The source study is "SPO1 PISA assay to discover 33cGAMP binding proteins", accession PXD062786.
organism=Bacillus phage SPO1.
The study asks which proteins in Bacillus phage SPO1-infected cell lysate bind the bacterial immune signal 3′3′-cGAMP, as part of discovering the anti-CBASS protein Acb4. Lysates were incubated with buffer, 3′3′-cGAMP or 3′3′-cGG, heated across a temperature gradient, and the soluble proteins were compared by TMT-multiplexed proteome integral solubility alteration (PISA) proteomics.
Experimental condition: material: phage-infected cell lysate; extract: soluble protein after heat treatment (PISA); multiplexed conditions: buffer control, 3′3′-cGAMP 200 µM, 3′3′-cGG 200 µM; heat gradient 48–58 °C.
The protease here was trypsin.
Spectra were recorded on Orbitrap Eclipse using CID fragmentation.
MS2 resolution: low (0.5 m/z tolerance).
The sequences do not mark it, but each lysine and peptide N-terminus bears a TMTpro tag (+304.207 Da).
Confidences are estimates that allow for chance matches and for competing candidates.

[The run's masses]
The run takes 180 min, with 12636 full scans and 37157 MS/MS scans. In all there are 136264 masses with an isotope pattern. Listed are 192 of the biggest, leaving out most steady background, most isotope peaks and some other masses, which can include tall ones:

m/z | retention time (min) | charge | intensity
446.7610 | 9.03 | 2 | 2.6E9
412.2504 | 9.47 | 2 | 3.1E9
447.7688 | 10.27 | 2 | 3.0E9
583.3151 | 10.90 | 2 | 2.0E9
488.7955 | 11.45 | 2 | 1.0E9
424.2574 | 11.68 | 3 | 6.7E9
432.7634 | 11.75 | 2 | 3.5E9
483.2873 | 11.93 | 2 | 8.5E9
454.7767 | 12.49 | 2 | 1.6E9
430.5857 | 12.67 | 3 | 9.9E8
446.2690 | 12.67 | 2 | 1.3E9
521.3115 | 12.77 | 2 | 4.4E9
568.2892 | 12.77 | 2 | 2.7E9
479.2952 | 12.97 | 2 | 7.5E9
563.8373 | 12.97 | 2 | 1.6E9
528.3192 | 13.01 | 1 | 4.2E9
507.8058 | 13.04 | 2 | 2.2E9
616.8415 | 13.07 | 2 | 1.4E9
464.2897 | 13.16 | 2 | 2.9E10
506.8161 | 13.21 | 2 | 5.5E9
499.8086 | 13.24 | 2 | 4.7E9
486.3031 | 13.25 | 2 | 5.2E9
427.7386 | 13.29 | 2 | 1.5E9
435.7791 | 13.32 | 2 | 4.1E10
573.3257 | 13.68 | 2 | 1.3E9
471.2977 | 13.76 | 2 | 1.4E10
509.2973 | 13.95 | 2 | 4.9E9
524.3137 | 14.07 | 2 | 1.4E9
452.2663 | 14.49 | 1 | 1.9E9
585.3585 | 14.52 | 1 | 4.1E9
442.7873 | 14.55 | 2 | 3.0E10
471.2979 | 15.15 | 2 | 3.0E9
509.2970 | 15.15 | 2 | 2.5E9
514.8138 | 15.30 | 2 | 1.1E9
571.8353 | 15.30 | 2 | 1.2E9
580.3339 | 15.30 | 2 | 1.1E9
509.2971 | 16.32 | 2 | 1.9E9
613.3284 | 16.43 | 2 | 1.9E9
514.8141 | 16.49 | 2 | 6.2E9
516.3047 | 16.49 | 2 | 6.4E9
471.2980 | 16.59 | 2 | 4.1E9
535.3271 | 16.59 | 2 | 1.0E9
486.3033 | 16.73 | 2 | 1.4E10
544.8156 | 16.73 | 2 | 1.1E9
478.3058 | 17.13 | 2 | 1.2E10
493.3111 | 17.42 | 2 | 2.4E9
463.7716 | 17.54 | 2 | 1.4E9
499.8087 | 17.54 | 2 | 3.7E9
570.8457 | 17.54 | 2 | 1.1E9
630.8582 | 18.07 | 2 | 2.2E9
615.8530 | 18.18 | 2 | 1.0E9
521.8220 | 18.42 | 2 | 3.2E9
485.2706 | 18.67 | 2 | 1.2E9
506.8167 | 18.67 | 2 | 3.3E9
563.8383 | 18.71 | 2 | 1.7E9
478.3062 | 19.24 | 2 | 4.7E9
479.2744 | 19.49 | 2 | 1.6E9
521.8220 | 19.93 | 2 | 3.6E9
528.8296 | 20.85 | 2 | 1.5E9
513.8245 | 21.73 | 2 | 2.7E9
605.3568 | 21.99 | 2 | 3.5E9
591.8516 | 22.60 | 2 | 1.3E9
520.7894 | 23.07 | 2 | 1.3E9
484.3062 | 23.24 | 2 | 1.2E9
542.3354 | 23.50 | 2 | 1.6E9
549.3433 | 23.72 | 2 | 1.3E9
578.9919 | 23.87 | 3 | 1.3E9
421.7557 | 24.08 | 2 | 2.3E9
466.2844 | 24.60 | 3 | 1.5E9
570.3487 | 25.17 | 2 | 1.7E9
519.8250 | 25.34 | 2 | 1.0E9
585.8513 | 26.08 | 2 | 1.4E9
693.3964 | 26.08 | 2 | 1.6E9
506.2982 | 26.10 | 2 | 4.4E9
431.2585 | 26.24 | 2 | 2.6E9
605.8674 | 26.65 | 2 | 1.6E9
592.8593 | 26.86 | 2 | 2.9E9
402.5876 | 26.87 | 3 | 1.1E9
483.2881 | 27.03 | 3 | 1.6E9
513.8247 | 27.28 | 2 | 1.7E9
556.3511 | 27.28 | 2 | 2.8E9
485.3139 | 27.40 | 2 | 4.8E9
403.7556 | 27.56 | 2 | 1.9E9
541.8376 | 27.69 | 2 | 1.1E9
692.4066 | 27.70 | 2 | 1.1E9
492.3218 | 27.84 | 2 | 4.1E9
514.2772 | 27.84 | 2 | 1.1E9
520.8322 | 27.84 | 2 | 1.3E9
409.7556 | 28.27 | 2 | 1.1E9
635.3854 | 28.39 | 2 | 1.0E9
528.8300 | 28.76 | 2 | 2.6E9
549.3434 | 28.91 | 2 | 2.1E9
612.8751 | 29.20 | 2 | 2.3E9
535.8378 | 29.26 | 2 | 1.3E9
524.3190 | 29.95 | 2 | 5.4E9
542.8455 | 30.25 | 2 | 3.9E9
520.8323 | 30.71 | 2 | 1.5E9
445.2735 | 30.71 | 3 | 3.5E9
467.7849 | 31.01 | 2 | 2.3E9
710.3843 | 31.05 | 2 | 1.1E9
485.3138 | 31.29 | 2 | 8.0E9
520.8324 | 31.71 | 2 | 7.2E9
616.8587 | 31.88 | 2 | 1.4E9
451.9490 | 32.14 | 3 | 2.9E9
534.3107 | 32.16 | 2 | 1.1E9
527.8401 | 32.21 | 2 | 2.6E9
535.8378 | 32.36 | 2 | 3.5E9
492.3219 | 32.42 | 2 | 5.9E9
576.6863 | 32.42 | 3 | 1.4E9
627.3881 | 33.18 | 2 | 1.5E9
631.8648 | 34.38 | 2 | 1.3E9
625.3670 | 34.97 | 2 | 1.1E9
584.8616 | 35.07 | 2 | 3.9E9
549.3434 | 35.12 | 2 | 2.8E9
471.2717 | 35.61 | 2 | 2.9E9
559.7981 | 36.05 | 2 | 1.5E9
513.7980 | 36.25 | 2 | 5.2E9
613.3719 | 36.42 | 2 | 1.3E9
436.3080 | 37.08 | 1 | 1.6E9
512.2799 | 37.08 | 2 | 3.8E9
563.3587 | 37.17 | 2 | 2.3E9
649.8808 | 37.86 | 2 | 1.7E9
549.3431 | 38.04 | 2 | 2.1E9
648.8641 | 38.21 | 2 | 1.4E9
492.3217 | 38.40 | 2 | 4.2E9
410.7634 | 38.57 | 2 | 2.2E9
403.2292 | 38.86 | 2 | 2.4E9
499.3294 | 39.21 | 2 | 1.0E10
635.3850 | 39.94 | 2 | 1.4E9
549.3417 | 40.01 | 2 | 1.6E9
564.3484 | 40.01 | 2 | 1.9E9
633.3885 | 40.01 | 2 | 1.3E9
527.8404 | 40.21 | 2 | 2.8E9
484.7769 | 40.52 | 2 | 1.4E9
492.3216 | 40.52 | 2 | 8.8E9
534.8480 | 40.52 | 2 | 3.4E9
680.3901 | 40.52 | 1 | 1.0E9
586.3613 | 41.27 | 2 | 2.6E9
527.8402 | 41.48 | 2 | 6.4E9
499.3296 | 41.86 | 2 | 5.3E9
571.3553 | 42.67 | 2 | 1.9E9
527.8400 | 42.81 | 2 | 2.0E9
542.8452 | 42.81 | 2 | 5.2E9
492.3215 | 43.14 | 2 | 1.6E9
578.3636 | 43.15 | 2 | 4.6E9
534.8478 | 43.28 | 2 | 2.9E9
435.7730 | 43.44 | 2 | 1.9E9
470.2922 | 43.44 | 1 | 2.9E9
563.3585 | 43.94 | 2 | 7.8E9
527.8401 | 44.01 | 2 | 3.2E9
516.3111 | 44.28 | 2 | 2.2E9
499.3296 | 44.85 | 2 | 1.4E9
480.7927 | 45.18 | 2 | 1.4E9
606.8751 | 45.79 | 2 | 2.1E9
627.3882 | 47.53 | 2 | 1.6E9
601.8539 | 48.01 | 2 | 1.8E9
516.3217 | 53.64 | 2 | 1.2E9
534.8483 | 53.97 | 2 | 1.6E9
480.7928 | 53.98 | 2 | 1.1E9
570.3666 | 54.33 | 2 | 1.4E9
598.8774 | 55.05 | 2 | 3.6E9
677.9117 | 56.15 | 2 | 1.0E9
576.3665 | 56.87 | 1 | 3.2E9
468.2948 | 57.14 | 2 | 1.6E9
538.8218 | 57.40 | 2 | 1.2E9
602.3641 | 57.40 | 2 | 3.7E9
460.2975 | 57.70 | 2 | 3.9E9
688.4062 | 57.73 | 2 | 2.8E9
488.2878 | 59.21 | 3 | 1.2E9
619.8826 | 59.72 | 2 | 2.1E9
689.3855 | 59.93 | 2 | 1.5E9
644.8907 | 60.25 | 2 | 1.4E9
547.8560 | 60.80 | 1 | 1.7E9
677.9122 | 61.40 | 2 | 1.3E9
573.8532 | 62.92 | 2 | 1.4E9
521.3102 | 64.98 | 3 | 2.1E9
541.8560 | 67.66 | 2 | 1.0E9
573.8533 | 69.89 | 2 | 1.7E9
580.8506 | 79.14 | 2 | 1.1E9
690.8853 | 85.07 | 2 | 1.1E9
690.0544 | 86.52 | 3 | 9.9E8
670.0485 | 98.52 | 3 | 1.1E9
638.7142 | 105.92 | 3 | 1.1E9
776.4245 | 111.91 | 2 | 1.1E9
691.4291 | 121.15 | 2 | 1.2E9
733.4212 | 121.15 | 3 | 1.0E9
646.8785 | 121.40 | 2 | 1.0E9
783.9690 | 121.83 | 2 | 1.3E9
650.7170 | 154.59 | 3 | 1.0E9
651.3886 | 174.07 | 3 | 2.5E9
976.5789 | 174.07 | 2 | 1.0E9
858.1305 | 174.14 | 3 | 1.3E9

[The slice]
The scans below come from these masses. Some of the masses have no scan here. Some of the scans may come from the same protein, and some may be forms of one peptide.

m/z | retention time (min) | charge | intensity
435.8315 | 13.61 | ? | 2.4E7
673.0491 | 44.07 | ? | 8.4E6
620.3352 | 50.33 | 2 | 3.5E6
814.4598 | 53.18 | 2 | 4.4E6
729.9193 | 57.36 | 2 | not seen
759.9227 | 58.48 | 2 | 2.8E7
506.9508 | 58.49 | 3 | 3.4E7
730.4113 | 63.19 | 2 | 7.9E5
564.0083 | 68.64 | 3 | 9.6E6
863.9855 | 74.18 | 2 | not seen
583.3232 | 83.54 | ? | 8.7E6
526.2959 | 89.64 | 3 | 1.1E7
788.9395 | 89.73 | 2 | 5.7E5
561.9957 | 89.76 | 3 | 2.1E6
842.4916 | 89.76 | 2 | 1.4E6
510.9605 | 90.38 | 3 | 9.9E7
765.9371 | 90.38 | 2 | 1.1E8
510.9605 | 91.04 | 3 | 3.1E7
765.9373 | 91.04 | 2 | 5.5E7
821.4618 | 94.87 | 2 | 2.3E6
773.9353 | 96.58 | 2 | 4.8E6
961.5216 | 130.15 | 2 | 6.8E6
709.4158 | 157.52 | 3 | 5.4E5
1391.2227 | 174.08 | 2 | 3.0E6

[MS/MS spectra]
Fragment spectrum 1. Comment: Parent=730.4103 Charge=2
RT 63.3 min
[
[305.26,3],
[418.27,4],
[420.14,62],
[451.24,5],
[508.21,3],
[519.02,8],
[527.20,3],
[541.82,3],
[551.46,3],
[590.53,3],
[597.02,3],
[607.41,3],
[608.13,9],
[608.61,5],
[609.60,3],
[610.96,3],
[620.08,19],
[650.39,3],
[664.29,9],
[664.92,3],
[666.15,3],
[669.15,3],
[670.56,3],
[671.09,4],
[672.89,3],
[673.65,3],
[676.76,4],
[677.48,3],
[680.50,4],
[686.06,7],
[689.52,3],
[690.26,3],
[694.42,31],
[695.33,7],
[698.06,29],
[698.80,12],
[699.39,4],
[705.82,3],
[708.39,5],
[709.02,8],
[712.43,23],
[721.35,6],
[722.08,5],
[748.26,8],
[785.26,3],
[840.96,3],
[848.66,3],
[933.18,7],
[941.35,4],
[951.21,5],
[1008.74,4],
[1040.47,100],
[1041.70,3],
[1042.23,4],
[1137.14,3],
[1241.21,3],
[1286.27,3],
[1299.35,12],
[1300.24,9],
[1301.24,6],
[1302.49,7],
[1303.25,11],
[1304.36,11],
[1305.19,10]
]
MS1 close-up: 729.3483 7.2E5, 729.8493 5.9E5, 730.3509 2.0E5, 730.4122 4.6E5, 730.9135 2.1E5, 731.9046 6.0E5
Rank 1: unidentified

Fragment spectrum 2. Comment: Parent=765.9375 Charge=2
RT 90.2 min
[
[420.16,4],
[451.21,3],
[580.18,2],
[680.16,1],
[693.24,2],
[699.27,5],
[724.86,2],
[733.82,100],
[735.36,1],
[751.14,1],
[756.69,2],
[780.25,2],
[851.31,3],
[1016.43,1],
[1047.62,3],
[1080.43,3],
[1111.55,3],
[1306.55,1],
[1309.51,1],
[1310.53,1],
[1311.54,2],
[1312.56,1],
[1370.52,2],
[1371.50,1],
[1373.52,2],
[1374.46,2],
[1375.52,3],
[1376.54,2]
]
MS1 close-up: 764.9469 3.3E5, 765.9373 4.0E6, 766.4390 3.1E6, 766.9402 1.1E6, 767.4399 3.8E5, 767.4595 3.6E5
Rank 1: DM(ox)IASLEK
P(correct): 99%
Explained peaks:
[
[420.16,4] = b1,
[451.21,3] = y1,
[580.18,2] = y2,
[680.16,1] = n/a,
[693.24,2] = y3,
[699.27,5] = n/a,
[724.86,2] = n/a,
[733.82,100] = n/a,
[735.36,1] = n/a,
[751.14,1] = n/a,
[756.69,2] = n/a,
[780.25,2] = y4,
[851.31,3] = y5,
[1016.43,1] = n/a,
[1047.62,3] = n/a,
[1080.43,3] = b7,
[1111.55,3] = y7,
[1306.55,1] = n/a,
[1309.51,1] = n/a,
[1310.53,1] = n/a,
[1311.54,2] = n/a,
[1312.56,1] = n/a,
[1370.52,2] = n/a,
[1371.50,1] = n/a,
[1373.52,2] = n/a,
[1374.46,2] = n/a,
[1375.52,3] = n/a,
[1376.54,2] = n/a
]

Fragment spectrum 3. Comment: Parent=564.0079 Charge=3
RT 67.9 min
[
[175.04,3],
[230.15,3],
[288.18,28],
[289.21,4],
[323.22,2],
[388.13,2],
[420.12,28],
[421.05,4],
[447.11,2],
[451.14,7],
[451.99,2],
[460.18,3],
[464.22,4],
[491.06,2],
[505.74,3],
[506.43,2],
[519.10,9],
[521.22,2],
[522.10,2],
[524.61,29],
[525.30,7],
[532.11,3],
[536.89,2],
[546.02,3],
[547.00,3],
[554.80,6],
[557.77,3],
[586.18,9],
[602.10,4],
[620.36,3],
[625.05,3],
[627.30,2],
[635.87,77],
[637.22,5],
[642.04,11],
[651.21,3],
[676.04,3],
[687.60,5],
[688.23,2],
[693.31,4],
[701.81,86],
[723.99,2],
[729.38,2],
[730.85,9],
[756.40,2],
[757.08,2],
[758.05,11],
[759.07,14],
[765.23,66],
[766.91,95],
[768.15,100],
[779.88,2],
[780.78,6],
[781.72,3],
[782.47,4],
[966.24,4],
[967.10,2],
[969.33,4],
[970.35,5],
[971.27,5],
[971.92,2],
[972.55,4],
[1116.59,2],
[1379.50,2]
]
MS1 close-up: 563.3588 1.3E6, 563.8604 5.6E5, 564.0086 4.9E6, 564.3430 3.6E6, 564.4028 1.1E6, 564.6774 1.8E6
Rank 1: DVPKPQEIR
P(correct): 95%
Explained peaks:
[
[175.04,3] = y1,
[230.15,3] = n/a,
[288.18,28] = y2,
[289.21,4] = n/a,
[323.22,2] = n/a,
[388.13,2] = n/a,
[420.12,28] = b1,
[421.05,4] = b1 isotope,
[447.11,2] = n/a,
[451.14,7] = n/a,
[451.99,2] = n/a,
[460.18,3] = n/a,
[464.22,4] = n/a,
[491.06,2] = n/a,
[505.74,3] = n/a,
[506.43,2] = n/a,
[519.10,9] = b2,
[521.22,2] = n/a,
[522.10,2] = n/a,
[524.61,29] = b4++,
[525.30,7] = n/a,
[532.11,3] = n/a,
[536.89,2] = n/a,
[546.02,3] = n/a,
[547.00,3] = n/a,
[554.80,6] = n/a,
[557.77,3] = n/a,
[586.18,9] = y7++,
[602.10,4] = n/a,
[620.36,3] = n/a,
[625.05,3] = n/a,
[627.30,2] = n/a,
[635.87,77] = y8++,
[637.22,5] = b6++,
[642.04,11] = y5,
[651.21,3] = n/a,
[676.04,3] = n/a,
[687.60,5] = n/a,
[688.23,2] = n/a,
[693.31,4] = n/a,
[701.81,86] = b7++,
[723.99,2] = n/a,
[729.38,2] = n/a,
[730.85,9] = n/a,
[756.40,2] = n/a,
[757.08,2] = n/a,
[758.05,11] = b8++,
[759.07,14] = n/a,
[765.23,66] = n/a,
[766.91,95] = n/a,
[768.15,100] = n/a,
[779.88,2] = n/a,
[780.78,6] = n/a,
[781.72,3] = n/a,
[782.47,4] = n/a,
[966.24,4] = n/a,
[967.10,2] = n/a,
[969.33,4] = n/a,
[970.35,5] = n/a,
[971.27,5] = n/a,
[971.92,2] = n/a,
[972.55,4] = n/a,
[1116.59,2] = n/a,
[1379.50,2] = n/a
]

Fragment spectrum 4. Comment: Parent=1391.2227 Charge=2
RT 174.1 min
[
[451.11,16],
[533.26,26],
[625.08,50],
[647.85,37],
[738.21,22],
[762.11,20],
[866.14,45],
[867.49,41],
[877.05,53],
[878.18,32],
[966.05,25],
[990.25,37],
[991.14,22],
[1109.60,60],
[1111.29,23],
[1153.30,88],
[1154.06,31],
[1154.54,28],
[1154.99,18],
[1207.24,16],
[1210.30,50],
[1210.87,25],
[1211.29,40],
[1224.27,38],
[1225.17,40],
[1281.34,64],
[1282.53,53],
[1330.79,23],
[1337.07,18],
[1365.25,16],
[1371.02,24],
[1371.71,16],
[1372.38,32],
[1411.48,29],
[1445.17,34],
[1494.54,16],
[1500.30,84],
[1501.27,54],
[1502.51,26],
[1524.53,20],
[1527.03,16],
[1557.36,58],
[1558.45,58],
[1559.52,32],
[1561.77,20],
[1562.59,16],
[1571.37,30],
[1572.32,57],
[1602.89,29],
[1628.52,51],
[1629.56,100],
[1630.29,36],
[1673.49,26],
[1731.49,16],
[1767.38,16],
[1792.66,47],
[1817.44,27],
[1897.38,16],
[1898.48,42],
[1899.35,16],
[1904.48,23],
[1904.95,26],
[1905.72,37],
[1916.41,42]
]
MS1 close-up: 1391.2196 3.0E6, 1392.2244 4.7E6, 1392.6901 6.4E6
Rank 1: IDDNDLYAFEATGSVGALSSK
P(correct): 99%
Source protein: Gp3.3 (3.3, B6V2N6)
Explained peaks:
[
[451.11,16] = y1,
[533.26,26] = b2,
[625.08,50] = y3,
[647.85,37] = n/a,
[738.21,22] = y4,
[762.11,20] = b4,
[866.14,45] = y6,
[867.49,41] = n/a,
[877.05,53] = b5,
[878.18,32] = b5 isotope,
[966.05,25] = n/a,
[990.25,37] = b6,
[991.14,22] = b6 isotope,
[1109.60,60] = y9,
[1111.29,23] = n/a,
[1153.30,88] = b7,
[1154.06,31] = n/a,
[1154.54,28] = n/a,
[1154.99,18] = n/a,
[1207.24,16] = b8-NH3,
[1210.30,50] = y10,
[1210.87,25] = n/a,
[1211.29,40] = n/a,
[1224.27,38] = b8,
[1225.17,40] = n/a,
[1281.34,64] = y11,
[1282.53,53] = y11 isotope,
[1330.79,23] = n/a,
[1337.07,18] = n/a,
[1365.25,16] = n/a,
[1371.02,24] = n/a,
[1371.71,16] = n/a,
[1372.38,32] = n/a,
[1411.48,29] = n/a,
[1445.17,34] = n/a,
[1494.54,16] = n/a,
[1500.30,84] = b10,
[1501.27,54] = b10 isotope,
[1502.51,26] = n/a,
[1524.53,20] = n/a,
[1527.03,16] = n/a,
[1557.36,58] = y13,
[1558.45,58] = y13 isotope,
[1559.52,32] = n/a,
[1561.77,20] = n/a,
[1562.59,16] = n/a,
[1571.37,30] = b11,
[1572.32,57] = n/a,
[1602.89,29] = n/a,
[1628.52,51] = y14,
[1629.56,100] = n/a,
[1630.29,36] = n/a,
[1673.49,26] = n/a,
[1731.49,16] = n/a,
[1767.38,16] = n/a,
[1792.66,47] = n/a,
[1817.44,27] = n/a,
[1897.38,16] = n/a,
[1898.48,42] = n/a,
[1899.35,16] = n/a,
[1904.48,23] = n/a,
[1904.95,26] = n/a,
[1905.72,37] = n/a,
[1916.41,42] = n/a
]

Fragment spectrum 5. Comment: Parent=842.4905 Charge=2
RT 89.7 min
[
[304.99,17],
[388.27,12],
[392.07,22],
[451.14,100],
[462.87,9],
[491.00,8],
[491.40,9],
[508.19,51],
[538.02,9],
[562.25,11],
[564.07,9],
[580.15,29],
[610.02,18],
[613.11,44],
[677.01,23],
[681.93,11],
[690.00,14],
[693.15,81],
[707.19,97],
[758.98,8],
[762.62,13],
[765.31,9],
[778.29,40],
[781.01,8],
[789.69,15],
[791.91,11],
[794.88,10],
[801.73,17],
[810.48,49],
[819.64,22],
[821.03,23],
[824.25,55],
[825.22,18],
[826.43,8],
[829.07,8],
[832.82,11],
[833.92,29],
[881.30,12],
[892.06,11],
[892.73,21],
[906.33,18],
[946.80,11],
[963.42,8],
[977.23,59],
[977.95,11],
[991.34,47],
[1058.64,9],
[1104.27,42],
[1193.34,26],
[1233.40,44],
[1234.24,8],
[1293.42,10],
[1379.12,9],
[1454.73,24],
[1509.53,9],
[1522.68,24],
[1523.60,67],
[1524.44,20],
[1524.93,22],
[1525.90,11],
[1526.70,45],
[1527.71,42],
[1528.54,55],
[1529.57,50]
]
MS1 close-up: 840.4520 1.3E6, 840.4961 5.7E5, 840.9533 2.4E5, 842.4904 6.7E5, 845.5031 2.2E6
Rank 1: SVTN(deam)ANVIEK
P(correct): 95%
Source protein: Gp3.3 (3.3, B6V2N6)
Explained peaks:
[
[304.99,17] = n/a,
[388.27,12] = n/a,
[392.07,22] = b1,
[451.14,100] = y1,
[462.87,9] = n/a,
[491.00,8] = b2,
[491.40,9] = n/a,
[508.19,51] = n/a,
[538.02,9] = n/a,
[562.25,11] = y2-H2O,
[564.07,9] = a3,
[580.15,29] = y2,
[610.02,18] = n/a,
[613.11,44] = n/a,
[677.01,23] = n/a,
[681.93,11] = n/a,
[690.00,14] = b4-NH3,
[693.15,81] = y3,
[707.19,97] = b4,
[758.98,8] = n/a,
[762.62,13] = n/a,
[765.31,9] = n/a,
[778.29,40] = b5,
[781.01,8] = n/a,
[789.69,15] = n/a,
[791.91,11] = n/a,
[794.88,10] = n/a,
[801.73,17] = n/a,
[810.48,49] = n/a,
[819.64,22] = n/a,
[821.03,23] = n/a,
[824.25,55] = n/a,
[825.22,18] = n/a,
[826.43,8] = n/a,
[829.07,8] = n/a,
[832.82,11] = n/a,
[833.92,29] = n/a,
[881.30,12] = n/a,
[892.06,11] = n/a,
[892.73,21] = n/a,
[906.33,18] = y5,
[946.80,11] = n/a,
[963.42,8] = n/a,
[977.23,59] = y6,
[977.95,11] = n/a,
[991.34,47] = b7,
[1058.64,9] = n/a,
[1104.27,42] = b8,
[1193.34,26] = y8,
[1233.40,44] = b9,
[1234.24,8] = b9 isotope,
[1293.42,10] = n/a,
[1379.12,9] = n/a,
[1454.73,24] = n/a,
[1509.53,9] = n/a,
[1522.68,24] = n/a,
[1523.60,67] = n/a,
[1524.44,20] = n/a,
[1524.93,22] = n/a,
[1525.90,11] = n/a,
[1526.70,45] = n/a,
[1527.71,42] = n/a,
[1528.54,55] = n/a,
[1529.57,50] = n/a
]

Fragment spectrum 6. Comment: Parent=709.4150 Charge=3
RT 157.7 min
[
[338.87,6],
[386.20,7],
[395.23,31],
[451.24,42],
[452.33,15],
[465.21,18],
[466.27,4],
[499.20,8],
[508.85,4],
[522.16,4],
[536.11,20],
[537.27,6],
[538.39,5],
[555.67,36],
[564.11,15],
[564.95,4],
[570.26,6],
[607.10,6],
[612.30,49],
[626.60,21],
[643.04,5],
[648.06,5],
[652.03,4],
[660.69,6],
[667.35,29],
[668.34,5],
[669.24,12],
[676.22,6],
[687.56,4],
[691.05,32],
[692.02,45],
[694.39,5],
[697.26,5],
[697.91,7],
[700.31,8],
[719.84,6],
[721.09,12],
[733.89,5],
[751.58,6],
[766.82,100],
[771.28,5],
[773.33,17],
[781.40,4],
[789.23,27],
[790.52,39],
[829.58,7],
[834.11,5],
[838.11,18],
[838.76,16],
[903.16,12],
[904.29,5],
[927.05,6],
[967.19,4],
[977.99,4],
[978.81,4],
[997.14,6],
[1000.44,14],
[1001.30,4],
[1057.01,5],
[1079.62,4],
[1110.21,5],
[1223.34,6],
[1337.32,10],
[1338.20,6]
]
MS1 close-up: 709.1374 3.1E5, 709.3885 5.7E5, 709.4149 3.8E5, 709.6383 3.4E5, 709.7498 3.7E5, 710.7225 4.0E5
Rank 1: EETGIYIINPQLK
P(correct): 99%
Explained peaks:
[
[338.87,6] = n/a,
[386.20,7] = n/a,
[395.23,31] = y4++,
[451.24,42] = y1,
[452.33,15] = y1 isotope,
[465.21,18] = n/a,
[466.27,4] = n/a,
[499.20,8] = b6++,
[508.85,4] = y6++,
[522.16,4] = n/a,
[536.11,20] = n/a,
[537.27,6] = n/a,
[538.39,5] = n/a,
[555.67,36] = b7++,
[564.11,15] = y2,
[564.95,4] = y2 isotope,
[570.26,6] = n/a,
[607.10,6] = n/a,
[612.30,49] = b8++,
[626.60,21] = n/a,
[643.04,5] = n/a,
[648.06,5] = n/a,
[652.03,4] = n/a,
[660.69,6] = n/a,
[667.35,29] = n/a,
[668.34,5] = n/a,
[669.24,12] = b9++,
[676.22,6] = n/a,
[687.56,4] = n/a,
[691.05,32] = n/a,
[692.02,45] = y3,
[694.39,5] = n/a,
[697.26,5] = n/a,
[697.91,7] = n/a,
[700.31,8] = n/a,
[719.84,6] = n/a,
[721.09,12] = b4,
[733.89,5] = n/a,
[751.58,6] = n/a,
[766.82,100] = n/a,
[771.28,5] = y4-H2O,
[773.33,17] = n/a,
[781.40,4] = n/a,
[789.23,27] = y4,
[790.52,39] = n/a,
[829.58,7] = n/a,
[834.11,5] = b5,
[838.11,18] = n/a,
[838.76,16] = b12++,
[903.16,12] = y5,
[904.29,5] = y5 isotope,
[927.05,6] = n/a,
[967.19,4] = n/a,
[977.99,4] = n/a,
[978.81,4] = n/a,
[997.14,6] = b6,
[1000.44,14] = n/a,
[1001.30,4] = n/a,
[1057.01,5] = n/a,
[1079.62,4] = n/a,
[1110.21,5] = b7,
[1223.34,6] = b8,
[1337.32,10] = b9,
[1338.20,6] = b9 isotope
]

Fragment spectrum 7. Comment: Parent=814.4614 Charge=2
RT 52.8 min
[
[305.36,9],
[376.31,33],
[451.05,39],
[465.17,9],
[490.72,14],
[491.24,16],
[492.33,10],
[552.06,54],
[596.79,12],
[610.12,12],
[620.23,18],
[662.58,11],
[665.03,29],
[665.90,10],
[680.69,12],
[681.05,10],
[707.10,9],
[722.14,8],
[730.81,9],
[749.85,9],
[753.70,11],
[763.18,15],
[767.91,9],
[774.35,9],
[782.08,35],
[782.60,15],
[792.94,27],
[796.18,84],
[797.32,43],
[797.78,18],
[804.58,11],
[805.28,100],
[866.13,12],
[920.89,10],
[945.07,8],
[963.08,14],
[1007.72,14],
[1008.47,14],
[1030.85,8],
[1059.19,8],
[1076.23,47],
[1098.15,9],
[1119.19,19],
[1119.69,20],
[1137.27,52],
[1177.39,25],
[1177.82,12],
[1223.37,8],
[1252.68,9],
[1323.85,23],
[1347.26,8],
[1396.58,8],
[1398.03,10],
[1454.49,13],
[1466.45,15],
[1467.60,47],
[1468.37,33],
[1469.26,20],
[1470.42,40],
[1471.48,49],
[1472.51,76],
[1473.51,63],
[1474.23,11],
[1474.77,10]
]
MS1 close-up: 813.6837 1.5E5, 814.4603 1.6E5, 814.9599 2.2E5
Rank 1: ADESQQLTK
P(correct): 99%
Source protein: Gp3.3 (3.3, B6V2N6)
Explained peaks:
[
[305.36,9] = n/a,
[376.31,33] = n/a,
[451.05,39] = y1,
[465.17,9] = n/a,
[490.72,14] = n/a,
[491.24,16] = b2,
[492.33,10] = n/a,
[552.06,54] = y2,
[596.79,12] = n/a,
[610.12,12] = n/a,
[620.23,18] = b3,
[662.58,11] = n/a,
[665.03,29] = y3,
[665.90,10] = y3 isotope,
[680.69,12] = n/a,
[681.05,10] = n/a,
[707.10,9] = b4,
[722.14,8] = n/a,
[730.81,9] = n/a,
[749.85,9] = n/a,
[753.70,11] = n/a,
[763.18,15] = n/a,
[767.91,9] = n/a,
[774.35,9] = n/a,
[782.08,35] = n/a,
[782.60,15] = n/a,
[792.94,27] = n/a,
[796.18,84] = n/a,
[797.32,43] = n/a,
[797.78,18] = n/a,
[804.58,11] = n/a,
[805.28,100] = precursor-H2O++,
[866.13,12] = n/a,
[920.89,10] = n/a,
[945.07,8] = b6-H2O,
[963.08,14] = b6,
[1007.72,14] = n/a,
[1008.47,14] = y6,
[1030.85,8] = n/a,
[1059.19,8] = b7-NH3,
[1076.23,47] = b7,
[1098.15,9] = n/a,
[1119.19,19] = n/a,
[1119.69,20] = n/a,
[1137.27,52] = y7,
[1177.39,25] = b8,
[1177.82,12] = n/a,
[1223.37,8] = n/a,
[1252.68,9] = n/a,
[1323.85,23] = n/a,
[1347.26,8] = n/a,
[1396.58,8] = n/a,
[1398.03,10] = n/a,
[1454.49,13] = n/a,
[1466.45,15] = n/a,
[1467.60,47] = n/a,
[1468.37,33] = n/a,
[1469.26,20] = n/a,
[1470.42,40] = n/a,
[1471.48,49] = n/a,
[1472.51,76] = n/a,
[1473.51,63] = n/a,
[1474.23,11] = n/a,
[1474.77,10] = n/a
]

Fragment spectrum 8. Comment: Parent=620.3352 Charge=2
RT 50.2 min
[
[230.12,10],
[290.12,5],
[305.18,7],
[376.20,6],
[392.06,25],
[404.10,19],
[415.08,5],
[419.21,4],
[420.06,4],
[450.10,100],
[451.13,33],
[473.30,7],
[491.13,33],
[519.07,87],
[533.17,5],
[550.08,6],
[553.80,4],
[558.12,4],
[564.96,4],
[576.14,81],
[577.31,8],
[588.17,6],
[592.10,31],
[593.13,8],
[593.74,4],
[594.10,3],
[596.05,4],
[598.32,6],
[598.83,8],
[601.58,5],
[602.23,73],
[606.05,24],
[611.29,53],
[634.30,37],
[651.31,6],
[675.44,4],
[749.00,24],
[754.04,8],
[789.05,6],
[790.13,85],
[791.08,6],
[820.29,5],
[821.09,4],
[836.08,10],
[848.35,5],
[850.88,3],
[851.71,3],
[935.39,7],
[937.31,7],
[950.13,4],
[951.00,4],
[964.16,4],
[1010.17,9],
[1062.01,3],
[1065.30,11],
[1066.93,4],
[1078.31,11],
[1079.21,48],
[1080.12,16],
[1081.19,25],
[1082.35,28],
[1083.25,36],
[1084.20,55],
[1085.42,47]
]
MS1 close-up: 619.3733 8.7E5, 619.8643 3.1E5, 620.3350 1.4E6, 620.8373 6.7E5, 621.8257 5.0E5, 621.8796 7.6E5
Rank 1: SVPSDFQR
P(correct): 98%
Explained peaks:
[
[230.12,10] = n/a,
[290.12,5] = n/a,
[305.18,7] = n/a,
[376.20,6] = n/a,
[392.06,25] = b1,
[404.10,19] = n/a,
[415.08,5] = n/a,
[419.21,4] = n/a,
[420.06,4] = n/a,
[450.10,100] = y3,
[451.13,33] = y3 isotope,
[473.30,7] = b2-H2O,
[491.13,33] = b2,
[519.07,87] = n/a,
[533.17,5] = n/a,
[550.08,6] = n/a,
[553.80,4] = n/a,
[558.12,4] = n/a,
[564.96,4] = y4,
[576.14,81] = n/a,
[577.31,8] = n/a,
[588.17,6] = b3,
[592.10,31] = n/a,
[593.13,8] = n/a,
[593.74,4] = n/a,
[594.10,3] = n/a,
[596.05,4] = n/a,
[598.32,6] = n/a,
[598.83,8] = n/a,
[601.58,5] = n/a,
[602.23,73] = n/a,
[606.05,24] = n/a,
[611.29,53] = precursor-H2O++,
[634.30,37] = n/a,
[651.31,6] = n/a,
[675.44,4] = n/a,
[749.00,24] = y6,
[754.04,8] = n/a,
[789.05,6] = n/a,
[790.13,85] = b5,
[791.08,6] = b5 isotope,
[820.29,5] = n/a,
[821.09,4] = n/a,
[836.08,10] = n/a,
[848.35,5] = y7,
[850.88,3] = n/a,
[851.71,3] = n/a,
[935.39,7] = n/a,
[937.31,7] = b6,
[950.13,4] = n/a,
[951.00,4] = n/a,
[964.16,4] = n/a,
[1010.17,9] = n/a,
[1062.01,3] = n/a,
[1065.30,11] = b7,
[1066.93,4] = n/a,
[1078.31,11] = n/a,
[1079.21,48] = n/a,
[1080.12,16] = n/a,
[1081.19,25] = n/a,
[1082.35,28] = n/a,
[1083.25,36] = n/a,
[1084.20,55] = n/a,
[1085.42,47] = n/a
]

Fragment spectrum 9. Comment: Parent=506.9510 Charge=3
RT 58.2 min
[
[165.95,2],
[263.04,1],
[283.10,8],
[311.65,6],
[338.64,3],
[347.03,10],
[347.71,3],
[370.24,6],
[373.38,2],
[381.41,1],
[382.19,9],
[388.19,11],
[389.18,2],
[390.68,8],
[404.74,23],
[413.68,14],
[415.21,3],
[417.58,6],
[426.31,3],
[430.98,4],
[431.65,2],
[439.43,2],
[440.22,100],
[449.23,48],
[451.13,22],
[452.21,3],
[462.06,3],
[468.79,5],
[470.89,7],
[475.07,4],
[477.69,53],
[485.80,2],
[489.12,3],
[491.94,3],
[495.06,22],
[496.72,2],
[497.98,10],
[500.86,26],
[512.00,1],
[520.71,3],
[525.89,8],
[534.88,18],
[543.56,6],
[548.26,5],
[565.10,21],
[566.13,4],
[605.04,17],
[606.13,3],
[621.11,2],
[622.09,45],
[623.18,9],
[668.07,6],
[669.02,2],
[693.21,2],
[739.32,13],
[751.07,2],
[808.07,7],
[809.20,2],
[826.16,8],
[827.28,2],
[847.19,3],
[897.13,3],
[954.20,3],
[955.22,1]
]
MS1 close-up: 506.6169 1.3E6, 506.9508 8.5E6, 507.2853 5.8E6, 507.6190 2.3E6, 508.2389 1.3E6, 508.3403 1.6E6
Rank 1: SFEASAGNK
P(correct): 99%
Source protein: Gp3.3 (3.3, B6V2N6)
Explained peaks:
[
[165.95,2] = n/a,
[263.04,1] = n/a,
[283.10,8] = y2++,
[311.65,6] = y3++,
[338.64,3] = n/a,
[347.03,10] = y4++,
[347.71,3] = n/a,
[370.24,6] = n/a,
[373.38,2] = n/a,
[381.41,1] = n/a,
[382.19,9] = n/a,
[388.19,11] = n/a,
[389.18,2] = n/a,
[390.68,8] = y5++,
[404.74,23] = b5-H2O++,
[413.68,14] = b5++,
[415.21,3] = n/a,
[417.58,6] = n/a,
[426.31,3] = n/a,
[430.98,4] = n/a,
[431.65,2] = n/a,
[439.43,2] = n/a,
[440.22,100] = b6-H2O++,
[449.23,48] = b6++,
[451.13,22] = y1,
[452.21,3] = y1 isotope,
[462.06,3] = n/a,
[468.79,5] = n/a,
[470.89,7] = n/a,
[475.07,4] = n/a,
[477.69,53] = b7++,
[485.80,2] = n/a,
[489.12,3] = n/a,
[491.94,3] = n/a,
[495.06,22] = n/a,
[496.72,2] = n/a,
[497.98,10] = n/a,
[500.86,26] = precursor-H2O+++,
[512.00,1] = n/a,
[520.71,3] = n/a,
[525.89,8] = n/a,
[534.88,18] = b8++,
[543.56,6] = n/a,
[548.26,5] = n/a,
[565.10,21] = y2,
[566.13,4] = y2 isotope,
[605.04,17] = y3-NH3,
[606.13,3] = y3-NH3 isotope,
[621.11,2] = n/a,
[622.09,45] = y3,
[623.18,9] = y3 isotope,
[668.07,6] = b3,
[669.02,2] = b3 isotope,
[693.21,2] = y4,
[739.32,13] = b4,
[751.07,2] = n/a,
[808.07,7] = n/a,
[809.20,2] = n/a,
[826.16,8] = b5,
[827.28,2] = b5 isotope,
[847.19,3] = n/a,
[897.13,3] = b6,
[954.20,3] = b7,
[955.22,1] = b7 isotope
]

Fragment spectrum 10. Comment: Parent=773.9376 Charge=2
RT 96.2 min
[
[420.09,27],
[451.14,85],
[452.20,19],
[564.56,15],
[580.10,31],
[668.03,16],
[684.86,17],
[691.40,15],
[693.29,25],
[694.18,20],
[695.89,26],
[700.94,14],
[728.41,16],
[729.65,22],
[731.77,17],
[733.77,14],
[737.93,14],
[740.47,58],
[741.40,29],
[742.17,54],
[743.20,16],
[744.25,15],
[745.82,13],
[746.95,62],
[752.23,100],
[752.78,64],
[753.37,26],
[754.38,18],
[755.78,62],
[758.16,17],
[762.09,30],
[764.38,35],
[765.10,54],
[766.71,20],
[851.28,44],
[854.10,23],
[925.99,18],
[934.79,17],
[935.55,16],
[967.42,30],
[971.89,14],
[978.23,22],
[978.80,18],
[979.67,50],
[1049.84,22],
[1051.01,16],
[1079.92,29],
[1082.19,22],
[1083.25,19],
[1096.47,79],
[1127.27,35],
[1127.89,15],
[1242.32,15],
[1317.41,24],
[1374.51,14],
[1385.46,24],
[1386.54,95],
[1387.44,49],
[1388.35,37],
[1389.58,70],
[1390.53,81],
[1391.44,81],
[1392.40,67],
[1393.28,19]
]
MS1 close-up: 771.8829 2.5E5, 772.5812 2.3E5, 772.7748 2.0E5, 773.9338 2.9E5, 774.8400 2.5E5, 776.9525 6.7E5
Compared with scan 2, this peptide measures about 16.00 Da heavier. Recurring here: that scan's b1, y1, y2, y3 and y5. Moved by the same mass: scan 2's b7 to 1096.47, y7 to 1127.27.
Rank 1: DM(diox)IASLEK
P(correct): 85%
Explained peaks:
[
[420.09,27] = b1,
[451.14,85] = y1,
[452.20,19] = y1 isotope,
[564.56,15] = n/a,
[580.10,31] = y2,
[668.03,16] = a3,
[684.86,17] = n/a,
[691.40,15] = n/a,
[693.29,25] = y3,
[694.18,20] = n/a,
[695.89,26] = n/a,
[700.94,14] = n/a,
[728.41,16] = n/a,
[729.65,22] = n/a,
[731.77,17] = n/a,
[733.77,14] = n/a,
[737.93,14] = n/a,
[740.47,58] = n/a,
[741.40,29] = n/a,
[742.17,54] = n/a,
[743.20,16] = n/a,
[744.25,15] = n/a,
[745.82,13] = n/a,
[746.95,62] = n/a,
[752.23,100] = n/a,
[752.78,64] = n/a,
[753.37,26] = n/a,
[754.38,18] = n/a,
[755.78,62] = n/a,
[758.16,17] = n/a,
[762.09,30] = n/a,
[764.38,35] = n/a,
[765.10,54] = precursor-H2O++,
[766.71,20] = n/a,
[851.28,44] = y5,
[854.10,23] = b5,
[925.99,18] = n/a,
[934.79,17] = n/a,
[935.55,16] = n/a,
[967.42,30] = b6,
[971.89,14] = n/a,
[978.23,22] = n/a,
[978.80,18] = n/a,
[979.67,50] = n/a,
[1049.84,22] = n/a,
[1051.01,16] = n/a,
[1079.92,29] = n/a,
[1082.19,22] = n/a,
[1083.25,19] = n/a,
[1096.47,79] = b7,
[1127.27,35] = y7,
[1127.89,15] = n/a,
[1242.32,15] = n/a,
[1317.41,24] = n/a,
[1374.51,14] = n/a,
[1385.46,24] = n/a,
[1386.54,95] = n/a,
[1387.44,49] = n/a,
[1388.35,37] = n/a,
[1389.58,70] = n/a,
[1390.53,81] = n/a,
[1391.44,81] = n/a,
[1392.40,67] = n/a,
[1393.28,19] = n/a
]

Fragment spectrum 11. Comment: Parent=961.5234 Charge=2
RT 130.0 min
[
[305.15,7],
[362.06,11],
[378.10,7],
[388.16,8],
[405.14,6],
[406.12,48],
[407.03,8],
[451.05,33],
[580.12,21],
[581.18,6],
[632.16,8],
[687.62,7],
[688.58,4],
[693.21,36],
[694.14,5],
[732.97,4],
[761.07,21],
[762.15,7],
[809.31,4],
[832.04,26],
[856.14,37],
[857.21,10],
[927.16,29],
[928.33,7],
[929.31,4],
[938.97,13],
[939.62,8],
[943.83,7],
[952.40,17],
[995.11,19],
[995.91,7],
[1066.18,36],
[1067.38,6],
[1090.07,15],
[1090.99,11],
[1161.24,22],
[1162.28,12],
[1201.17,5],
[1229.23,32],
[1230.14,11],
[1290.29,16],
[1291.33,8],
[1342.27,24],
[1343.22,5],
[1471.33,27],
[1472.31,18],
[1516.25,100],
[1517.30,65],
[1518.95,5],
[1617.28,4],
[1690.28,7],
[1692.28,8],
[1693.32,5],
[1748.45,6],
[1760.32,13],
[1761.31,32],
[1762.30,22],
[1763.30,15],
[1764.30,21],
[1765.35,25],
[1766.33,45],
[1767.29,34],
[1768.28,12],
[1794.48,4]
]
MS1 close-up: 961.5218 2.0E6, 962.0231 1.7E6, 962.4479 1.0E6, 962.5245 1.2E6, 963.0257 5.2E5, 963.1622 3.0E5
Rank 1: TPEEAYAYLEK
P(correct): 99%
Explained peaks:
[
[305.15,7] = n/a,
[362.06,11] = n/a,
[378.10,7] = n/a,
[388.16,8] = n/a,
[405.14,6] = n/a,
[406.12,48] = n/a,
[407.03,8] = n/a,
[451.05,33] = y1,
[580.12,21] = y2,
[581.18,6] = n/a,
[632.16,8] = b3,
[687.62,7] = n/a,
[688.58,4] = n/a,
[693.21,36] = y3,
[694.14,5] = y3 isotope,
[732.97,4] = a4,
[761.07,21] = b4,
[762.15,7] = b4 isotope,
[809.31,4] = n/a,
[832.04,26] = b5,
[856.14,37] = y4,
[857.21,10] = y4 isotope,
[927.16,29] = y5,
[928.33,7] = y5 isotope,
[929.31,4] = n/a,
[938.97,13] = n/a,
[939.62,8] = n/a,
[943.83,7] = n/a,
[952.40,17] = precursor-H2O++,
[995.11,19] = b6,
[995.91,7] = n/a,
[1066.18,36] = b7,
[1067.38,6] = b7 isotope,
[1090.07,15] = n/a,
[1090.99,11] = n/a,
[1161.24,22] = y7,
[1162.28,12] = y7 isotope,
[1201.17,5] = a8,
[1229.23,32] = b8,
[1230.14,11] = b8 isotope,
[1290.29,16] = y8,
[1291.33,8] = y8 isotope,
[1342.27,24] = b9,
[1343.22,5] = b9 isotope,
[1471.33,27] = b10,
[1472.31,18] = b10 isotope,
[1516.25,100] = n/a,
[1517.30,65] = n/a,
[1518.95,5] = n/a,
[1617.28,4] = n/a,
[1690.28,7] = n/a,
[1692.28,8] = n/a,
[1693.32,5] = n/a,
[1748.45,6] = n/a,
[1760.32,13] = n/a,
[1761.31,32] = n/a,
[1762.30,22] = n/a,
[1763.30,15] = n/a,
[1764.30,21] = n/a,
[1765.35,25] = n/a,
[1766.33,45] = n/a,
[1767.29,34] = n/a,
[1768.28,12] = n/a,
[1794.48,4] = n/a
]

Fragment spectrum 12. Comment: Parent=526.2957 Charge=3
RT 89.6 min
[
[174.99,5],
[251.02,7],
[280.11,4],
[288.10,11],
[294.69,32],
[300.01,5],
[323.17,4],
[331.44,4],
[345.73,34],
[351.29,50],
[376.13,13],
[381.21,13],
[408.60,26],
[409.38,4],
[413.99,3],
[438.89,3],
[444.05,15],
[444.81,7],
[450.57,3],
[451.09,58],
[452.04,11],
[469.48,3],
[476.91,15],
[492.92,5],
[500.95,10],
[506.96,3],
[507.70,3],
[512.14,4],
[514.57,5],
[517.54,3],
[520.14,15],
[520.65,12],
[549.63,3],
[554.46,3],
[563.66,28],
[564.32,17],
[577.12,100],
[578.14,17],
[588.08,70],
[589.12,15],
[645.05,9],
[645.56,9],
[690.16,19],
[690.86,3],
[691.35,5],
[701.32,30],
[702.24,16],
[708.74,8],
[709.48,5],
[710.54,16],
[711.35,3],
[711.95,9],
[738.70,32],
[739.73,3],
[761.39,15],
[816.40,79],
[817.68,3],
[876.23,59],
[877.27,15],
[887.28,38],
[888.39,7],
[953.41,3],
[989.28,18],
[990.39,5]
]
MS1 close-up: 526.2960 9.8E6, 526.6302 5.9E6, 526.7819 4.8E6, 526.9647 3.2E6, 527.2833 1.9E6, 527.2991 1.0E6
Rank 1: ASNLADIHYIR
P(correct): 99%
Explained peaks:
[
[174.99,5] = y1,
[251.02,7] = n/a,
[280.11,4] = n/a,
[288.10,11] = y2,
[294.69,32] = y4++,
[300.01,5] = n/a,
[323.17,4] = n/a,
[331.44,4] = n/a,
[345.73,34] = b4++,
[351.29,50] = y5++,
[376.13,13] = b1,
[381.21,13] = b5++,
[408.60,26] = y6++,
[409.38,4] = n/a,
[413.99,3] = n/a,
[438.89,3] = n/a,
[444.05,15] = y7++,
[444.81,7] = n/a,
[450.57,3] = n/a,
[451.09,58] = y3,
[452.04,11] = y3 isotope,
[469.48,3] = n/a,
[476.91,15] = n/a,
[492.92,5] = n/a,
[500.95,10] = y8++,
[506.96,3] = n/a,
[507.70,3] = n/a,
[512.14,4] = n/a,
[514.57,5] = n/a,
[517.54,3] = n/a,
[520.14,15] = precursor-H2O+++,
[520.65,12] = n/a,
[549.63,3] = n/a,
[554.46,3] = n/a,
[563.66,28] = b8++,
[564.32,17] = n/a,
[577.12,100] = b3,
[578.14,17] = b3 isotope,
[588.08,70] = y4,
[589.12,15] = y4 isotope,
[645.05,9] = b9++,
[645.56,9] = n/a,
[690.16,19] = b4,
[690.86,3] = n/a,
[691.35,5] = n/a,
[701.32,30] = y5,
[702.24,16] = y5 isotope,
[708.74,8] = n/a,
[709.48,5] = n/a,
[710.54,16] = n/a,
[711.35,3] = n/a,
[711.95,9] = n/a,
[738.70,32] = n/a,
[739.73,3] = n/a,
[761.39,15] = b5,
[816.40,79] = y6,
[817.68,3] = n/a,
[876.23,59] = b6,
[877.27,15] = b6 isotope,
[887.28,38] = y7,
[888.39,7] = y7 isotope,
[953.41,3] = n/a,
[989.28,18] = b7,
[990.39,5] = b7 isotope
]

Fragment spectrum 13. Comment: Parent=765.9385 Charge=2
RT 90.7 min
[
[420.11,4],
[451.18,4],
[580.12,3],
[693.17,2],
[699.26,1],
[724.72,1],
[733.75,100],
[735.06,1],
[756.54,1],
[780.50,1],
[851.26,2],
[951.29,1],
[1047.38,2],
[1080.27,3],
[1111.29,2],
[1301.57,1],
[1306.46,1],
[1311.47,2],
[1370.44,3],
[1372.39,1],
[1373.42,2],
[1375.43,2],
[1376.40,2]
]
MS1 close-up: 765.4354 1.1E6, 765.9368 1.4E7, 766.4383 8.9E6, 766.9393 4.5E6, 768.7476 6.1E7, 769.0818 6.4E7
The same precursor as scan 2. The peaks in common include scan 2's b1, b7, y1, y2, y3, y5 and y7.
Rank 1: DM(ox)IASLEK
P(correct): 99%
Explained peaks:
[
[420.11,4] = b1,
[451.18,4] = y1,
[580.12,3] = y2,
[693.17,2] = y3,
[699.26,1] = n/a,
[724.72,1] = n/a,
[733.75,100] = n/a,
[735.06,1] = n/a,
[756.54,1] = n/a,
[780.50,1] = n/a,
[851.26,2] = y5,
[951.29,1] = b6,
[1047.38,2] = n/a,
[1080.27,3] = b7,
[1111.29,2] = y7,
[1301.57,1] = n/a,
[1306.46,1] = n/a,
[1311.47,2] = n/a,
[1370.44,3] = n/a,
[1372.39,1] = n/a,
[1373.42,2] = n/a,
[1375.43,2] = n/a,
[1376.40,2] = n/a
]

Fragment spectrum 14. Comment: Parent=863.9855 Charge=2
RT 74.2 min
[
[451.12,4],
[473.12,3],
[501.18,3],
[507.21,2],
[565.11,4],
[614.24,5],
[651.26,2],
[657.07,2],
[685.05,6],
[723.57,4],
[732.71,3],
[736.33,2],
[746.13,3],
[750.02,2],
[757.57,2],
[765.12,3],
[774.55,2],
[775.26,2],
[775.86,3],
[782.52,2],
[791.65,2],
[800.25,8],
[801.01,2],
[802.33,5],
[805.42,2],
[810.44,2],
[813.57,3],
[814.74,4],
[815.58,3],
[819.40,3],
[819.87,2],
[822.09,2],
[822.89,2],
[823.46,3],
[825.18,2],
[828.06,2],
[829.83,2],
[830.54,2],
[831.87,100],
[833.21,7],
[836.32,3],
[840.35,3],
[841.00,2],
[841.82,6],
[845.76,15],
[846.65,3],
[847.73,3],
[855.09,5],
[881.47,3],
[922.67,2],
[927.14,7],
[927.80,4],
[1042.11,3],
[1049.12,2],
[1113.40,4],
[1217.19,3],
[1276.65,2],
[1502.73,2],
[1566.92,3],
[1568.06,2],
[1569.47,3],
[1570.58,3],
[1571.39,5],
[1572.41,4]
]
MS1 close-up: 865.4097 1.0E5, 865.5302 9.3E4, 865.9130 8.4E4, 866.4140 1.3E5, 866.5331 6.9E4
Rank 1: PVIADSGAM(ox)GGK
P(correct): 75%
Explained peaks:
[
[451.12,4] = y1,
[473.12,3] = a2,
[501.18,3] = b2,
[507.21,2] = n/a,
[565.11,4] = y3,
[614.24,5] = b3,
[651.26,2] = n/a,
[657.07,2] = n/a,
[685.05,6] = n/a,
[723.57,4] = n/a,
[732.71,3] = n/a,
[736.33,2] = n/a,
[746.13,3] = n/a,
[750.02,2] = n/a,
[757.57,2] = n/a,
[765.12,3] = n/a,
[774.55,2] = n/a,
[775.26,2] = n/a,
[775.86,3] = n/a,
[782.52,2] = n/a,
[791.65,2] = n/a,
[800.25,8] = b5,
[801.01,2] = n/a,
[802.33,5] = n/a,
[805.42,2] = n/a,
[810.44,2] = n/a,
[813.57,3] = n/a,
[814.74,4] = n/a,
[815.58,3] = n/a,
[819.40,3] = n/a,
[819.87,2] = n/a,
[822.09,2] = n/a,
[822.89,2] = n/a,
[823.46,3] = n/a,
[825.18,2] = n/a,
[828.06,2] = n/a,
[829.83,2] = n/a,
[830.54,2] = n/a,
[831.87,100] = n/a,
[833.21,7] = n/a,
[836.32,3] = n/a,
[840.35,3] = y6,
[841.00,2] = n/a,
[841.82,6] = n/a,
[845.76,15] = n/a,
[846.65,3] = n/a,
[847.73,3] = n/a,
[855.09,5] = n/a,
[881.47,3] = n/a,
[922.67,2] = n/a,
[927.14,7] = n/a,
[927.80,4] = n/a,
[1042.11,3] = n/a,
[1049.12,2] = n/a,
[1113.40,4] = y9,
[1217.19,3] = n/a,
[1276.65,2] = n/a,
[1502.73,2] = n/a,
[1566.92,3] = n/a,
[1568.06,2] = n/a,
[1569.47,3] = n/a,
[1570.58,3] = n/a,
[1571.39,5] = n/a,
[1572.41,4] = n/a
]

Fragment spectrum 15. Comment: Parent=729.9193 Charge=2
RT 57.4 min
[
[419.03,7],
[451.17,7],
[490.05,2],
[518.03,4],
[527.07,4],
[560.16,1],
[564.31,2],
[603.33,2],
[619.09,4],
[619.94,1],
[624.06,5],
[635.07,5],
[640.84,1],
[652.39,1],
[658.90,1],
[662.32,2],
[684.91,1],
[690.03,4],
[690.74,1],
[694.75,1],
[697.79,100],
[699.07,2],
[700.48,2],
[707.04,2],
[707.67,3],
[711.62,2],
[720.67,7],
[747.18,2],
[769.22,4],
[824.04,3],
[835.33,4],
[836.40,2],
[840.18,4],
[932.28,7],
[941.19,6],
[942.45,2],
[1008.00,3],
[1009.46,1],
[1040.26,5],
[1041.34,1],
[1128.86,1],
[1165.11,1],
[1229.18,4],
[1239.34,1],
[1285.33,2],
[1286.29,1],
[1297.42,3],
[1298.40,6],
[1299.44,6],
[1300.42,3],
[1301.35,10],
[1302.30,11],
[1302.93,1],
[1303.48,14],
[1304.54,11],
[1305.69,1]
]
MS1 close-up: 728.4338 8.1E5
Rank 1: NVTAGANPVGVR
P(correct): 99%
Explained peaks:
[
[419.03,7] = b1,
[451.17,7] = n/a,
[490.05,2] = n/a,
[518.03,4] = b2,
[527.07,4] = y5,
[560.16,1] = n/a,
[564.31,2] = n/a,
[603.33,2] = n/a,
[619.09,4] = b3,
[619.94,1] = b3 isotope,
[624.06,5] = y6-NH3,
[635.07,5] = n/a,
[640.84,1] = n/a,
[652.39,1] = n/a,
[658.90,1] = n/a,
[662.32,2] = n/a,
[684.91,1] = n/a,
[690.03,4] = b4,
[690.74,1] = n/a,
[694.75,1] = n/a,
[697.79,100] = n/a,
[699.07,2] = n/a,
[700.48,2] = n/a,
[707.04,2] = n/a,
[707.67,3] = n/a,
[711.62,2] = n/a,
[720.67,7] = precursor-H2O++,
[747.18,2] = n/a,
[769.22,4] = y8,
[824.04,3] = n/a,
[835.33,4] = n/a,
[836.40,2] = n/a,
[840.18,4] = y9,
[932.28,7] = b7,
[941.19,6] = y10,
[942.45,2] = n/a,
[1008.00,3] = n/a,
[1009.46,1] = n/a,
[1040.26,5] = y11,
[1041.34,1] = y11 isotope,
[1128.86,1] = n/a,
[1165.11,1] = n/a,
[1229.18,4] = n/a,
[1239.34,1] = n/a,
[1285.33,2] = n/a,
[1286.29,1] = n/a,
[1297.42,3] = n/a,
[1298.40,6] = n/a,
[1299.44,6] = n/a,
[1300.42,3] = n/a,
[1301.35,10] = n/a,
[1302.30,11] = n/a,
[1302.93,1] = n/a,
[1303.48,14] = n/a,
[1304.54,11] = n/a,
[1305.69,1] = n/a
]

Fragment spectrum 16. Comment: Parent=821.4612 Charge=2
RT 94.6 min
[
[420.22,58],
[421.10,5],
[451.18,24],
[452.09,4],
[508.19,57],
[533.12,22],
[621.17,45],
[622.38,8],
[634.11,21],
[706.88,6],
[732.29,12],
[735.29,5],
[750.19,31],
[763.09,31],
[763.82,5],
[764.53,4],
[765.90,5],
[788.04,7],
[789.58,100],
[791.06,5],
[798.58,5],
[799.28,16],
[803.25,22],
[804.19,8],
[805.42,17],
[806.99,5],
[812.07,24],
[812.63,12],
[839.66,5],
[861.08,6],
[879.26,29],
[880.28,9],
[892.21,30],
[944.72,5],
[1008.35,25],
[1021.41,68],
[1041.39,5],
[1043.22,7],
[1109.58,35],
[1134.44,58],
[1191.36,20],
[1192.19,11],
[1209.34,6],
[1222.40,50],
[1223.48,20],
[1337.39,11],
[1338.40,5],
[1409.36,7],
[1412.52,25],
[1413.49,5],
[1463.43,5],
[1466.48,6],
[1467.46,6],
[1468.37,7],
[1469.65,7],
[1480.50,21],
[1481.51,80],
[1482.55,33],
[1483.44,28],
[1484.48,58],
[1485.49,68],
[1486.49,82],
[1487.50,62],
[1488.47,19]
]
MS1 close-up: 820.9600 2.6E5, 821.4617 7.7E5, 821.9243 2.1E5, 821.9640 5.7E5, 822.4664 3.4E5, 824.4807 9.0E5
Rank 1: DLTEEELGK
P(correct): 99%
Explained peaks:
[
[420.22,58] = b1,
[421.10,5] = b1 isotope,
[451.18,24] = y1,
[452.09,4] = y1 isotope,
[508.19,57] = y2,
[533.12,22] = b2,
[621.17,45] = y3,
[622.38,8] = n/a,
[634.11,21] = b3,
[706.88,6] = n/a,
[732.29,12] = y4-H2O,
[735.29,5] = a4,
[750.19,31] = y4,
[763.09,31] = b4,
[763.82,5] = n/a,
[764.53,4] = n/a,
[765.90,5] = n/a,
[788.04,7] = n/a,
[789.58,100] = n/a,
[791.06,5] = n/a,
[798.58,5] = n/a,
[799.28,16] = n/a,
[803.25,22] = n/a,
[804.19,8] = n/a,
[805.42,17] = n/a,
[806.99,5] = n/a,
[812.07,24] = precursor-H2O++,
[812.63,12] = n/a,
[839.66,5] = n/a,
[861.08,6] = n/a,
[879.26,29] = y5,
[880.28,9] = y5 isotope,
[892.21,30] = b5,
[944.72,5] = n/a,
[1008.35,25] = y6,
[1021.41,68] = b6,
[1041.39,5] = n/a,
[1043.22,7] = n/a,
[1109.58,35] = y7,
[1134.44,58] = b7,
[1191.36,20] = b8,
[1192.19,11] = b8 isotope,
[1209.34,6] = n/a,
[1222.40,50] = y8,
[1223.48,20] = y8 isotope,
[1337.39,11] = n/a,
[1338.40,5] = n/a,
[1409.36,7] = n/a,
[1412.52,25] = n/a,
[1413.49,5] = n/a,
[1463.43,5] = n/a,
[1466.48,6] = n/a,
[1467.46,6] = n/a,
[1468.37,7] = n/a,
[1469.65,7] = n/a,
[1480.50,21] = n/a,
[1481.51,80] = n/a,
[1482.55,33] = n/a,
[1483.44,28] = n/a,
[1484.48,58] = n/a,
[1485.49,68] = n/a,
[1486.49,82] = n/a,
[1487.50,62] = n/a,
[1488.47,19] = n/a
]

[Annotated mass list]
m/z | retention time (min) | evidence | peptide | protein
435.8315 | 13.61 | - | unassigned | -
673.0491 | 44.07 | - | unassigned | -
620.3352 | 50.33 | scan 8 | SVPSDFQR | -
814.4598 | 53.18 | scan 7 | ADESQQLTK | Gp3.3 (B6V2N6)
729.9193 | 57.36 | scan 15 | NVTAGANPVGVR | -
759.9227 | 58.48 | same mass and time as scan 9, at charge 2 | SFEASAGNK | Gp3.3 (B6V2N6)
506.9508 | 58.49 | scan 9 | SFEASAGNK | Gp3.3 (B6V2N6)
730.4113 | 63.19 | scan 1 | unassigned | -
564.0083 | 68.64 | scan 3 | DVPKPQEIR | -
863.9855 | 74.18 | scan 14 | PVIADSGAM(ox)GGK (uncertain) | -
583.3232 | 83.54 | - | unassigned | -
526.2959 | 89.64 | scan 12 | ASNLADIHYIR | -
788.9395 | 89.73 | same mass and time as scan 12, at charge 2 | ASNLADIHYIR | -
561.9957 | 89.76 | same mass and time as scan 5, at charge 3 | SVTN(deam)ANVIEK | Gp3.3 (B6V2N6)
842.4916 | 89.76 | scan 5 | SVTN(deam)ANVIEK | Gp3.3 (B6V2N6)
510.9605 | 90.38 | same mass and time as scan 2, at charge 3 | DM(ox)IASLEK | -
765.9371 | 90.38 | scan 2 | DM(ox)IASLEK | -
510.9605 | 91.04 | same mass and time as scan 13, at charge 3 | DM(ox)IASLEK | -
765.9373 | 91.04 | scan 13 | DM(ox)IASLEK | -
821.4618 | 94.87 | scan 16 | DLTEEELGK | -
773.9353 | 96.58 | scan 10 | DM(diox)IASLEK | -
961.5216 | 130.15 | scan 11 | TPEEAYAYLEK | -
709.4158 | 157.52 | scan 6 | EETGIYIINPQLK | -
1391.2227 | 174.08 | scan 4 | IDDNDLYAFEATGSVGALSSK | Gp3.3 (B6V2N6)

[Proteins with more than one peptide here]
- Scans 4, 5, 7 and 9: 4 peptides of Gp3.3 (3.3, B6V2N6). These scans cover residues 174-201 and 217-237 of its 244 residues.